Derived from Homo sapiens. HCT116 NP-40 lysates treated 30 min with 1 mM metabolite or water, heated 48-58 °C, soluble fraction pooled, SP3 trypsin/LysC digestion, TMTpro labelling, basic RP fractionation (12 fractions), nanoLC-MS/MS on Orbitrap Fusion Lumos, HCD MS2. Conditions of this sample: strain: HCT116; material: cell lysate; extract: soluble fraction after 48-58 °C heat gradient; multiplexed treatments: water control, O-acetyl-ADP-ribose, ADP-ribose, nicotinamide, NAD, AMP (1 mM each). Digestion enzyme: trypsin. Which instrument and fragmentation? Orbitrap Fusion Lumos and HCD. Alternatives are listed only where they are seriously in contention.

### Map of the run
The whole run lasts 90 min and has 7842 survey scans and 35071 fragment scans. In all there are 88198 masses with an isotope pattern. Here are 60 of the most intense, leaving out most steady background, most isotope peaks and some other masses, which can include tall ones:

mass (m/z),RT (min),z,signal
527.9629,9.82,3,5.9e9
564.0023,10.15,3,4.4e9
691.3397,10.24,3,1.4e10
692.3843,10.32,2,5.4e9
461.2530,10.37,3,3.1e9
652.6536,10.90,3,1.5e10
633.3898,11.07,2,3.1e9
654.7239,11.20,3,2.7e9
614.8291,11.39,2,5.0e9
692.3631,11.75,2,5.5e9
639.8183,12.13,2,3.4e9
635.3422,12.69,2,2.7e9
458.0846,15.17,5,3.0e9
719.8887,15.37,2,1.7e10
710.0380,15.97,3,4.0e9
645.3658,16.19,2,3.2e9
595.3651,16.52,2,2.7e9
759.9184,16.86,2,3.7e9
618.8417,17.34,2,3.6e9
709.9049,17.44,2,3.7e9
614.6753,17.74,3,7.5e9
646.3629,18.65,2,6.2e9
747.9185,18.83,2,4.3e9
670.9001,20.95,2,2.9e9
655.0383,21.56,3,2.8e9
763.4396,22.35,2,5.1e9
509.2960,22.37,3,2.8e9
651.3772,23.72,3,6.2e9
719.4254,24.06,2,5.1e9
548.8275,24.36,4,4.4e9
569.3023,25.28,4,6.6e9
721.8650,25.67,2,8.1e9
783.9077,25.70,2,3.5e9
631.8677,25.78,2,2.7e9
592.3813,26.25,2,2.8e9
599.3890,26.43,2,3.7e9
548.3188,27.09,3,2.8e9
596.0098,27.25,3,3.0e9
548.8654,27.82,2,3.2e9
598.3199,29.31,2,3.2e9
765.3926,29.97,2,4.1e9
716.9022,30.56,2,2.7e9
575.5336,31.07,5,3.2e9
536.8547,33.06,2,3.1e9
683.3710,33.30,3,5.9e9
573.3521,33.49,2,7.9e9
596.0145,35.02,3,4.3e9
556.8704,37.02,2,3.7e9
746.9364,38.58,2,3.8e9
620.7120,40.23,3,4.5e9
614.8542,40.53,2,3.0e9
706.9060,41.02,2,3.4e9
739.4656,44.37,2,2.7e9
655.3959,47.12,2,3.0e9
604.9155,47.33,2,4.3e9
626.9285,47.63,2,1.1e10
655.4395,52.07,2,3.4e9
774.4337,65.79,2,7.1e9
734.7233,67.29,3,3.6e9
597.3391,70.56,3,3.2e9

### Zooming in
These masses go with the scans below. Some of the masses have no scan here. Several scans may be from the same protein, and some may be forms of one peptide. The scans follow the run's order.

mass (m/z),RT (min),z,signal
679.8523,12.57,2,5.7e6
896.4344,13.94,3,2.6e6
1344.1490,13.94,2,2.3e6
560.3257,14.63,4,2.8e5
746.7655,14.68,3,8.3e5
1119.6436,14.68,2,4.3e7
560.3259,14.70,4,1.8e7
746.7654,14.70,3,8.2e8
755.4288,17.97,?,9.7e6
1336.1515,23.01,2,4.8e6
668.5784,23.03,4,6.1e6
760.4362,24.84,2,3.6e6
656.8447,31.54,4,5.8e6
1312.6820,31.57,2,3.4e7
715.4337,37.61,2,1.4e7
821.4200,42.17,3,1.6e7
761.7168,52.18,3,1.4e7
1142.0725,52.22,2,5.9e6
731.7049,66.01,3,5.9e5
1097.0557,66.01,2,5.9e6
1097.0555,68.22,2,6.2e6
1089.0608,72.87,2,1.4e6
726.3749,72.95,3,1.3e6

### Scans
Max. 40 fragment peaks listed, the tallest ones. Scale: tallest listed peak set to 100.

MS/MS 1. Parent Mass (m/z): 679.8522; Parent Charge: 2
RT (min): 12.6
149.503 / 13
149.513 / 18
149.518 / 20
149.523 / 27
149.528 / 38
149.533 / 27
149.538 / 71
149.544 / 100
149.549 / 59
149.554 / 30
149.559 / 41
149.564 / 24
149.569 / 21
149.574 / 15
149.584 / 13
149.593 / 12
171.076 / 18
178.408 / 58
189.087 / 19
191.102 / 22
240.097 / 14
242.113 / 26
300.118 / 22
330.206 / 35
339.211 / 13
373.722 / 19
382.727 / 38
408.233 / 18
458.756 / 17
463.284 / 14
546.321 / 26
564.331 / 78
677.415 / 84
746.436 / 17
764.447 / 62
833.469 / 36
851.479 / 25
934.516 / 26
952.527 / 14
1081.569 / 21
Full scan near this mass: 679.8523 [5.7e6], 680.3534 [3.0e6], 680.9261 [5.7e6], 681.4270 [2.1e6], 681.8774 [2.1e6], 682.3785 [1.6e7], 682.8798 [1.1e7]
Fragment matches: 191.102 y2+ +TA; 463.284 b2+ +(+304.21)-SA; 564.331 b3+ +T; 677.415 b4+ +L; 764.447 b5+ +S; 851.479 b6+ +S; 952.527 b7+ +T; 1081.569 b8+ +E; 546.321 b3-H2O+; 746.436 b5-H2O+; 833.469 b6-H2O+; 934.516 b7-H2O+
Plausible peptides:
1. (+304.21)-SATLSSTESTA [0.99]

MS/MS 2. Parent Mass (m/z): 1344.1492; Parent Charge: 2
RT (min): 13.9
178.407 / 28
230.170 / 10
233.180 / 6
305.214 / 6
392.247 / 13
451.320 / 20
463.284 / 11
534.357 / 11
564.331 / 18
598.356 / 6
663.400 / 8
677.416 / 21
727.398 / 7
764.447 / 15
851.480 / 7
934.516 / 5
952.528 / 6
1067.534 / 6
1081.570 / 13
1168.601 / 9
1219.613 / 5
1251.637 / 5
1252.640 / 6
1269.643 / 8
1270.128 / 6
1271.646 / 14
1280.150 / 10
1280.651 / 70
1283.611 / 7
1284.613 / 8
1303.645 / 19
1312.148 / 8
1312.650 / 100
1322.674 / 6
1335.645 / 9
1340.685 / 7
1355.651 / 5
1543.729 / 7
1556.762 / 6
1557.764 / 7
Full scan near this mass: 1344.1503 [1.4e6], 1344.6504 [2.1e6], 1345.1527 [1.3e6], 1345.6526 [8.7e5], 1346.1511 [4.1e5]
Against scan 1, the neutral mass is about 1328.59 Da heavier. Recurring here: scan 1's b2+, b3+, b4+, b5+, b6+, b7+ and b8+.
Fragment matches: 451.320 y1+ +K(+304.21); 598.356 y2+ +M(+15.99); 727.398 y3+ +E; 392.247 b1+ +(+304.21)-S; 463.284 b2+ +A; 564.331 b3+ +T; 677.416 b4+ +L; 764.447 b5+ +S; 851.480 b6+ +S; 952.528 b7+ +T; 1081.570 b8+ +E; 1168.601 b9+ +S; 1269.643 b10+ +T; 1340.685 b11+ +A; 1556.762 b13+ +SE; 534.357 y2-CH4SO+; 663.400 y3-CH4SO+; 1067.534 y6-CH4SO+; 1283.611 y8-CH4SO+; 934.516 b7-H2O+; 1251.637 b10-H2O+; 1322.674 b11-H2O+; 1312.148 p-CH4SO++; 1335.645 p-NH3++; 305.214 cleaved tag; 1252.640 b10-H2O+ M+1; 1284.613 y8-CH4SO+ M+1; 1557.764 b13+ M+1
Plausible peptides:
1. (+304.21)-SATLSSTESTASEM(+15.99)QEEM(+15.99)K(+304.21) [0.99]

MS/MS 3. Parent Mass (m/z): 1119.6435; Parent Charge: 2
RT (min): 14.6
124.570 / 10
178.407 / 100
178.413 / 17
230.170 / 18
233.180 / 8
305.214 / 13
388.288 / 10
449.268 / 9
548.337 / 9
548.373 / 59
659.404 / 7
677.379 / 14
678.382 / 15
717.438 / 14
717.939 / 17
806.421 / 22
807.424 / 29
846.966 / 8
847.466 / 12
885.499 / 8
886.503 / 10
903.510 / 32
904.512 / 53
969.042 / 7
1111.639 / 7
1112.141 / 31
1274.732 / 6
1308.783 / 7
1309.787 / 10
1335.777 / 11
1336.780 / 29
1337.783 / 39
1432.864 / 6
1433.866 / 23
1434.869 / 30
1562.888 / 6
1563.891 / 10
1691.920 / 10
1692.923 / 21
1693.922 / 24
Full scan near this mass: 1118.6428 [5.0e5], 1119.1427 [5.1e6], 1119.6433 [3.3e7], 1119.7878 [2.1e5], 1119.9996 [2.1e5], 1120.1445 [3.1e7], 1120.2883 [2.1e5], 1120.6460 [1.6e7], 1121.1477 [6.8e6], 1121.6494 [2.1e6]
Fragment matches: 548.373 y2+ +PK(+304.21); 903.510 y5+ +PEE; 1432.864 y7+ +PK(+304.21); 449.268 b2+ +(+304.21)-GS; 548.337 b3+ +V; 677.379 b4+ +E; 806.421 b5+ +E; 1335.777 b7+ +PK(+304.21); 659.404 y3-H2O+; 885.499 y5-H2O+; 886.503 y10-H2O++; 305.214 cleaved tag
Plausible peptides:
1. (+304.21)-GSVEEPK(+304.21)PEEPK(+304.21) [0.99]

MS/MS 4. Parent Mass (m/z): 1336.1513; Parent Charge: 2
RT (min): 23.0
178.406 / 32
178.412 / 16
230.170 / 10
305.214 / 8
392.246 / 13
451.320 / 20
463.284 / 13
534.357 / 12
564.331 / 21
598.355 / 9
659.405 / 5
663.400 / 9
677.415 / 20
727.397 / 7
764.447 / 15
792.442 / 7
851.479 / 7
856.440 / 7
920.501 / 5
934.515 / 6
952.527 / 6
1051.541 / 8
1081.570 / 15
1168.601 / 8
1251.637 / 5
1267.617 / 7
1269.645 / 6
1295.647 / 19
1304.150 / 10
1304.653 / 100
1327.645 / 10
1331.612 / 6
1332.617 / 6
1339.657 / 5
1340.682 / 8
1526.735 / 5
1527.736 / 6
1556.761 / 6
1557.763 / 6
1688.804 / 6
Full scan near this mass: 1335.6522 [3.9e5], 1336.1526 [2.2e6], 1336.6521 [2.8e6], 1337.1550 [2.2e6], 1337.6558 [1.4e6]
Relative to scan 2, this peptide measures about 16.00 Da lighter. The peaks in common include scan 2's b8+, b9+, b10+, b11+, b13+, y1+, y2+ and y3+.
Fragment matches: 451.320 y1+ +K(+304.21); 598.355 y2+ +M(+15.99); 727.397 y3+ +E; 856.440 y4+ +E; 1331.612 y8+; 392.246 b1+ +(+304.21)-S; 463.284 b2+ +A; 564.331 b3+ +T; 677.415 b4+ +L; 764.447 b5+ +S; 851.479 b6+ +S; 952.527 b7+ +T; 1081.570 b8+ +E; 1168.601 b9+ +S; 1269.645 b10+ +T; 1340.682 b11+ +A; 1556.761 b13+ +SE; 534.357 y2-CH4SO+; 663.400 y3-CH4SO+; 792.442 y4-CH4SO+; 920.501 y5-CH4SO+; 1051.541 y6-CH4SO+; 1267.617 y8-CH4SO+; 1526.735 y11-CH4SO+; 659.405 b4-H2O+; 934.515 b7-H2O+; 1251.637 b10-H2O+; 1304.150 p-CH4SO++; 1327.645 p-NH3++; 305.214 cleaved tag; 1332.617 y8+ M+1; 1527.736 y11-CH4SO+ M+1; 1557.763 b13+ M+1
Plausible peptides:
1. (+304.21)-SATLSSTESTASEMQEEM(+15.99)K(+304.21) [0.99]

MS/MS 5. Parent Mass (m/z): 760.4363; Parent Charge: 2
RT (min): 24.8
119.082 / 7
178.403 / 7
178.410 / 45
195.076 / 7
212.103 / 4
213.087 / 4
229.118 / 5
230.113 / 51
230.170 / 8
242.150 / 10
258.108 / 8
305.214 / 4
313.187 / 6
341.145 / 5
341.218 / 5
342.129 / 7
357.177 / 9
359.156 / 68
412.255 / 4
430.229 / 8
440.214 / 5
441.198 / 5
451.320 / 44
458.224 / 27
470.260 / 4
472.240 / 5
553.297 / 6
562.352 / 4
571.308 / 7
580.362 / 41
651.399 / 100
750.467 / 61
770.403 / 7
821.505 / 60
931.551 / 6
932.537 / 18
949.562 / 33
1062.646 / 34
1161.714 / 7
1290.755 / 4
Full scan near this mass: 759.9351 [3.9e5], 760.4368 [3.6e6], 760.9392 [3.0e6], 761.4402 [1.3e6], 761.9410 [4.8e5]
Fragment matches: 451.320 y1+ +K(+304.21); 580.362 y2+ +E; 651.399 y3+ +A; 750.467 y4+ +V; 821.505 y5+ +A; 949.562 y6+ +Q; 1062.646 y7+ +L; 1161.714 y8+ +V; 1290.755 y9+ +E; 230.113 b2+ +TQ; 359.156 b3+ +E; 458.224 b4+ +V; 571.308 b5+ +L; 770.403 b7+ +QA; 562.352 y2-H2O+; 931.551 y6-H2O+; 932.537 y6-NH3+; 212.103 b2-H2O+; 213.087 b2-NH3+; 341.145 b3-H2O+; 342.129 b3-NH3+; 440.214 b4-H2O+; 441.198 b4-NH3+; 553.297 b5-H2O+; 430.229 a4+; 229.118 int. EV; 242.150 int. LQ; 258.108 int. QE; 313.187 int. LQA; 341.218 int. VLQ; 357.177 int. QEV; 412.255 int. VLQA; 470.260 int. QEVL; 305.214 cleaved tag
Plausible peptides:
1. TQEVLQAVAEK(+304.21) [0.99]

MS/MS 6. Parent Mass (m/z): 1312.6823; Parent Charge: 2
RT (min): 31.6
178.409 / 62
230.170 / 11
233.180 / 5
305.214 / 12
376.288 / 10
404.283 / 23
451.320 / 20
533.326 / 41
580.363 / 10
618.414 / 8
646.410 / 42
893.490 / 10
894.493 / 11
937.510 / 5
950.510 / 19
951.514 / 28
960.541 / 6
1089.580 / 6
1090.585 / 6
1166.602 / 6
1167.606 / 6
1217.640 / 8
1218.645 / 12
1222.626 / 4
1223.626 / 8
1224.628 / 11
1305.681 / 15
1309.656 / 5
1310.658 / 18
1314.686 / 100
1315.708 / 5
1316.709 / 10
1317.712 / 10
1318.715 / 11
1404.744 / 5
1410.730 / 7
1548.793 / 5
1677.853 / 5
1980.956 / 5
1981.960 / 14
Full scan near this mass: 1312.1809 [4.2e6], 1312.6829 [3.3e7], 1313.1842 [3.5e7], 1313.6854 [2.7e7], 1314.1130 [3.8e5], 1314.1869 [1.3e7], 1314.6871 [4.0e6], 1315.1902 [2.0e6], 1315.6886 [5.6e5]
Fragment matches: 451.320 y1+ +K(+304.21); 580.363 y2+ +E; 893.490 y5+ +PSE; 950.510 y6+ +G; 1222.626 y9+ +GSQ; 1309.656 y10+ +S; 404.283 b1+ +(+304.21)-V; 533.326 b2+ +E; 646.410 b3+ +L; 1315.708 b9+; 376.288 a1+; 618.414 a3+; 305.214 cleaved tag; 894.493 y5+ M+1
Plausible peptides:
1. (+304.21)-VELPSEEQVSGSQGPSEEK(+304.21) [0.99]

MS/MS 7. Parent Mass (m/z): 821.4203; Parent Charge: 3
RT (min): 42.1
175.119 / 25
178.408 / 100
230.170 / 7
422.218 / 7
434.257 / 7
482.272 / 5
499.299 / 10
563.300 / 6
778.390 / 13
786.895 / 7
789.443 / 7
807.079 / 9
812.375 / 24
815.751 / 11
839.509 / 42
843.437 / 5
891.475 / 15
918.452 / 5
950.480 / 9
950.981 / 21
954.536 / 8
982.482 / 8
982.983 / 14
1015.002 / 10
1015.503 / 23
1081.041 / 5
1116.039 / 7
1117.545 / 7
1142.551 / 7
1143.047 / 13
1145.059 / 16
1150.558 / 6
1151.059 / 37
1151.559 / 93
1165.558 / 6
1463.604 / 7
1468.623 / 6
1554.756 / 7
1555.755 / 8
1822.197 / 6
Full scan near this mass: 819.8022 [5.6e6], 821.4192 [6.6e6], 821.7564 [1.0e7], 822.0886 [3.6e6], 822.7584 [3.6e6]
Fragment matches: 175.119 y1+ +R; 499.299 y4+ +PVQ; 839.509 y7+ +VLQ; 954.536 y8+ +D; 950.480 y18++; 1015.002 y19++ +E; 434.257 b1+ +(+304.21)-E; 563.300 b2+ +E; 778.390 b4+ +SQ; 891.475 b5+ +L; 482.272 y4-NH3+; 1554.756 y15-NH3+; 815.751 p-NH3+++; 1555.755 y15-NH3+ M+1
Plausible peptides:
1. (+304.21)-EESQLPGTGGPEDVLQPVQR plus a sodium ion in place of a proton (+21.982 Da), site not determined [0.40]

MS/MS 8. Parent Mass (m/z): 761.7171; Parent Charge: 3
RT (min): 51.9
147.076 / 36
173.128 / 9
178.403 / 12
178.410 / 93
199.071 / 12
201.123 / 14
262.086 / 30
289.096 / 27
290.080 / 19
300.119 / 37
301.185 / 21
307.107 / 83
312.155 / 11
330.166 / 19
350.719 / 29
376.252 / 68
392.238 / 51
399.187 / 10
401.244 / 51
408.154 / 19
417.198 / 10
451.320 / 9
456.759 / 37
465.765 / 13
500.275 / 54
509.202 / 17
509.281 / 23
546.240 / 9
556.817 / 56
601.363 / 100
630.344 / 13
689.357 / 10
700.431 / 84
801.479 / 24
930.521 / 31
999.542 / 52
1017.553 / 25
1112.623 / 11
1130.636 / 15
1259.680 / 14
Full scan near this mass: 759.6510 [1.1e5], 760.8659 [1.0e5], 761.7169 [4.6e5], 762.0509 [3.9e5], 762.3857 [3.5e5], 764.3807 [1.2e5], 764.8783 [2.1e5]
Fragment matches: 147.076 y1+ +Q; 307.107 y2+ +C(+57.02); 408.154 y3+ +T; 509.202 y4+ +T; 376.252 b1+ +(+304.21)-A; 601.363 b3+ +PQ; 700.431 b4+ +V; 801.479 b5+ +T; 930.521 b6+ +E; 1017.553 b7+ +S; 1130.636 b8+ +I; 1259.680 b9+ +E; 289.096 y2-H2O+; 290.080 y2-NH3+; 999.542 b7-H2O+; 1112.623 b8-H2O+; 173.128 int. VT-CO; 201.123 int. VT; 262.086 int. TC(+57.02); 312.155 int. VTE-H2O; 330.166 int. VTE; 417.198 int. VTES
Plausible peptides:
1. (+304.21)-APQVTESIESSELVTTC(+57.02)Q [0.99]

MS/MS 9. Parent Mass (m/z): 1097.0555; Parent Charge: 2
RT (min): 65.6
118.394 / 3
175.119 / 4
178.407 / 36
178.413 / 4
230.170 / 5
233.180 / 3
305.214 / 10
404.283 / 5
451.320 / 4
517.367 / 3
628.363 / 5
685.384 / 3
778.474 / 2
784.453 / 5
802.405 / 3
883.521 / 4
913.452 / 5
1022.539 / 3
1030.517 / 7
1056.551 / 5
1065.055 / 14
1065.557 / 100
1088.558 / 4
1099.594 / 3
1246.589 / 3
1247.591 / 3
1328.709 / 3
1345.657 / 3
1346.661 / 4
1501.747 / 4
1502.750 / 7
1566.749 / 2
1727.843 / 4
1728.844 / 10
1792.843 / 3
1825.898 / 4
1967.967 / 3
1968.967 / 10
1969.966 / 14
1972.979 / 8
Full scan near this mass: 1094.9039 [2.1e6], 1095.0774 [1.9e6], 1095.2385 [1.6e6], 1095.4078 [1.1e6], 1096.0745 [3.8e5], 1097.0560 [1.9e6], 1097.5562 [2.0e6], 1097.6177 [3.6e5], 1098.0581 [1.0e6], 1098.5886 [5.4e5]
Fragment matches: 175.119 y1+ +R; 628.363 b3+ +(+304.21)-PPE; 685.384 b4+ +G; 784.453 b5+ +V; 883.521 b6+ +V; 1099.594 b8+ +SE; 802.405 y7-CH4SO+; 1030.517 y9-CH4SO+; 1246.589 y11-CH4SO+; 1345.657 y12-CH4SO+; 1501.747 y14-CH4SO+; 1727.843 y16-CH4SO+; 1065.055 p-CH4SO++; 305.214 cleaved tag; 1247.591 y11-CH4SO+ M+1; 1346.661 y12-CH4SO+ M+1; 1502.750 y14-CH4SO+ M+1
Plausible peptides:
1. (+304.21)-PPEGVVSEVEM(+15.99)LSSQER [0.90]

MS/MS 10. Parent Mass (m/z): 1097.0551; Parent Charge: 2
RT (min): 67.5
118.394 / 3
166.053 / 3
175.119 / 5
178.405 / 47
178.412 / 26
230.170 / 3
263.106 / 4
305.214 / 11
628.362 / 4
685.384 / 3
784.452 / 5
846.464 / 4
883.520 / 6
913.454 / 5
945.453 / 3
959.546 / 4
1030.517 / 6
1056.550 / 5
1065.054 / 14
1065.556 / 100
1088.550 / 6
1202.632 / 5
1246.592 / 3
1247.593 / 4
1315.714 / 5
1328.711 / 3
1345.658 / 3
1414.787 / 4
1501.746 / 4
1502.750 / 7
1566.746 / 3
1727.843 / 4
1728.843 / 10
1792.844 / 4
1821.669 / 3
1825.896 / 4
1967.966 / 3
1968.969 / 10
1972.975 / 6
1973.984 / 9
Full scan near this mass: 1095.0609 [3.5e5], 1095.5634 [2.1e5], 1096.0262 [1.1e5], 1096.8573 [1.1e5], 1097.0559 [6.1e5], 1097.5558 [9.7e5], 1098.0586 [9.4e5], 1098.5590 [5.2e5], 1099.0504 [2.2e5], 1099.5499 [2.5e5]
The same precursor as scan 9, but 2 min later. Shared peaks include that scan's b3+, b4+, b5+, b6+ and y1+.
Fragment matches: 175.119 y1+ +R; 628.362 b3+ +(+304.21)-PPE; 685.384 b4+ +G; 784.452 b5+ +V; 883.520 b6+ +V; 1030.517 y9-CH4SO+; 1246.592 y11-CH4SO+; 1345.658 y12-CH4SO+; 1501.746 y14-CH4SO+; 1727.843 y16-CH4SO+; 1065.054 p-CH4SO++; 1088.550 p-NH3++; 305.214 cleaved tag; 1247.593 y11-CH4SO+ M+1; 1502.750 y14-CH4SO+ M+1
Plausible peptides:
1. (+304.21)-PPEGVVSEVEM(+15.99)LSSQER [0.85]

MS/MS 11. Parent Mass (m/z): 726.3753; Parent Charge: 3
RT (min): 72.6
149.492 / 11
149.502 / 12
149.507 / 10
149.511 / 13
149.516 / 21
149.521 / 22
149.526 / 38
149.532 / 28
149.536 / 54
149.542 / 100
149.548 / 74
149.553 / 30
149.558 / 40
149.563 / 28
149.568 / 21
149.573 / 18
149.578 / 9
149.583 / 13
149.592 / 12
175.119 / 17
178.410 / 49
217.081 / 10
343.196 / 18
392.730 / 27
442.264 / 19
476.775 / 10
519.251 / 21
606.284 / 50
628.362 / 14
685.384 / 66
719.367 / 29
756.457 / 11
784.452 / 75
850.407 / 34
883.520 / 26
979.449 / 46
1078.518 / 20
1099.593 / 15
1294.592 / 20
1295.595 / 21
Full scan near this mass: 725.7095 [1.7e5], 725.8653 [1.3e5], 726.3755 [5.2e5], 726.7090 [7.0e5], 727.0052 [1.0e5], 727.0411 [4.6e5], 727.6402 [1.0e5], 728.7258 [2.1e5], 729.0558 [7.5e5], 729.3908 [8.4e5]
Compared with scan 10, this peptide measures about 15.99 Da lighter. The peaks in common include scan 10's b3+, b4+, b5+, b6+ and y1+.
Fragment matches: 175.119 y1+ +R; 519.251 y4+ +SQE; 606.284 y5+ +S; 719.367 y6+ +L; 850.407 y7+ +M; 979.449 y8+ +E; 1078.518 y9+ +V; 1294.592 y11+ +SE; 628.362 b3+ +(+304.21)-PPE; 685.384 b4+ +G; 784.452 b5+ +V; 883.520 b6+ +V; 1099.593 b8+ +SE; 756.457 a5+; 343.196 int. GVVS; 1295.595 y11+ M+1
Plausible peptides:
1. (+304.21)-PPEGVVSEVEMLSSQER [0.99]

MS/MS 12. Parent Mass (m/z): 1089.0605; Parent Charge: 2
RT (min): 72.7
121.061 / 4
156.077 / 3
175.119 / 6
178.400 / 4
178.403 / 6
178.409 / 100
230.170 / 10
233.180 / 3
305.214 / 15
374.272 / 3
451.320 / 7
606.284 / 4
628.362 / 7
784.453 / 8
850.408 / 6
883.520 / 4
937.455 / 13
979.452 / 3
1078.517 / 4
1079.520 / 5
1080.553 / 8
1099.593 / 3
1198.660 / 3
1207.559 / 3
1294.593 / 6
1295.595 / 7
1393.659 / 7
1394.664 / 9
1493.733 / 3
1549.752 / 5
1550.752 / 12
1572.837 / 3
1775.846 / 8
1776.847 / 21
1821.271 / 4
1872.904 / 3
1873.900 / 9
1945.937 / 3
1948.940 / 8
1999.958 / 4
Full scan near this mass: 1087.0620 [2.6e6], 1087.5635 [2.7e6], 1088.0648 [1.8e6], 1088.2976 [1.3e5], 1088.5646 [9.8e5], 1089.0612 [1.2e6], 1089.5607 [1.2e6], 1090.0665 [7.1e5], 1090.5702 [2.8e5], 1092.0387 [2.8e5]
Same neutral mass as scan 11, at another charge and at about the same time. Shared peaks include that scan's b6+, b8+, y1+, y5+, y7+, y8+, y9+ and y11+.
Fragment matches: 175.119 y1+ +R; 606.284 y5+; 850.408 y7+ +ML; 979.452 y8+ +E; 1078.517 y9+ +V; 1207.559 y10+ +E; 1294.593 y11+ +S; 1393.659 y12+ +V; 1549.752 y14+ +GV; 1775.846 y16+ +PE; 628.362 b3+ +(+304.21)-PPE; 784.453 b5+ +GV; 883.520 b6+ +V; 1099.593 b8+ +SE; 1198.660 b9+ +V; 374.272 a1+; 305.214 cleaved tag; 1079.520 y9+ M+1; 1295.595 y11+ M+1; 1394.664 y12+ M+1
Plausible peptides:
1. (+304.21)-PPEGVVSEVEMLSSQER [0.99]

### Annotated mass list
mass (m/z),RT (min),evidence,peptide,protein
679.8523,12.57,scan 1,(+304.21)-SATLSSTESTA,AKAP12
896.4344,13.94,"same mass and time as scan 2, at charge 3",(+304.21)-SATLSSTESTASEM(+15.99)QEEM(+15.99)K(+304.21),AKAP12
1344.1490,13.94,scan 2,(+304.21)-SATLSSTESTASEM(+15.99)QEEM(+15.99)K(+304.21),AKAP12
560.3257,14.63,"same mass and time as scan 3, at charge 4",(+304.21)-GSVEEPK(+304.21)PEEPK(+304.21),AKAP12
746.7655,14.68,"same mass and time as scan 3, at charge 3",(+304.21)-GSVEEPK(+304.21)PEEPK(+304.21),AKAP12
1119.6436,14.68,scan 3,(+304.21)-GSVEEPK(+304.21)PEEPK(+304.21),AKAP12
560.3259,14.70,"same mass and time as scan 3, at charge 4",(+304.21)-GSVEEPK(+304.21)PEEPK(+304.21),AKAP12
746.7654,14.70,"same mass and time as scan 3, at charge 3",(+304.21)-GSVEEPK(+304.21)PEEPK(+304.21),AKAP12
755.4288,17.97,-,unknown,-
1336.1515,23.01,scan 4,(+304.21)-SATLSSTESTASEMQEEM(+15.99)K(+304.21),AKAP12
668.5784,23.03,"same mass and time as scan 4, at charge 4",(+304.21)-SATLSSTESTASEMQEEM(+15.99)K(+304.21),AKAP12
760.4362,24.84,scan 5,TQEVLQAVAEK(+304.21),AKAP12
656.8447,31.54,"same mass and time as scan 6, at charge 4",(+304.21)-VELPSEEQVSGSQGPSEEK(+304.21),AKAP12
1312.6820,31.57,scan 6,(+304.21)-VELPSEEQVSGSQGPSEEK(+304.21),AKAP12
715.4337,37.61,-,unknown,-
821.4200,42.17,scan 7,(+304.21)-EESQLPGTGGPEDVLQPVQR + a sodium ion in place of a proton (+21.982 Da) (site open) (only a guess),"AKAP12, if the peptide is right"
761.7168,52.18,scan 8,(+304.21)-APQVTESIESSELVTTC(+57.02)Q,AKAP12
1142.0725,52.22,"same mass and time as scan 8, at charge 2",(+304.21)-APQVTESIESSELVTTC(+57.02)Q,AKAP12
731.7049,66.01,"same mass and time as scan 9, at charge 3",(+304.21)-PPEGVVSEVEM(+15.99)LSSQER,AKAP12
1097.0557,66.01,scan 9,(+304.21)-PPEGVVSEVEM(+15.99)LSSQER,AKAP12
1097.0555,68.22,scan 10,(+304.21)-PPEGVVSEVEM(+15.99)LSSQER,AKAP12
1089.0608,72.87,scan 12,(+304.21)-PPEGVVSEVEMLSSQER,AKAP12
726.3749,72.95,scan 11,(+304.21)-PPEGVVSEVEMLSSQER,AKAP12

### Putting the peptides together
- Scans 1, 2, 3, 4, 5, 6, 8, 9, 10, 11 and 12: 7 peptides of A-kinase anchor protein 12 (AKAP12, Q02952). These scans cover residues 377-395, 492-508, 640-670, 1039-1049 and 1123-1140 of its 1782 residues. Scan 7 may belong here too.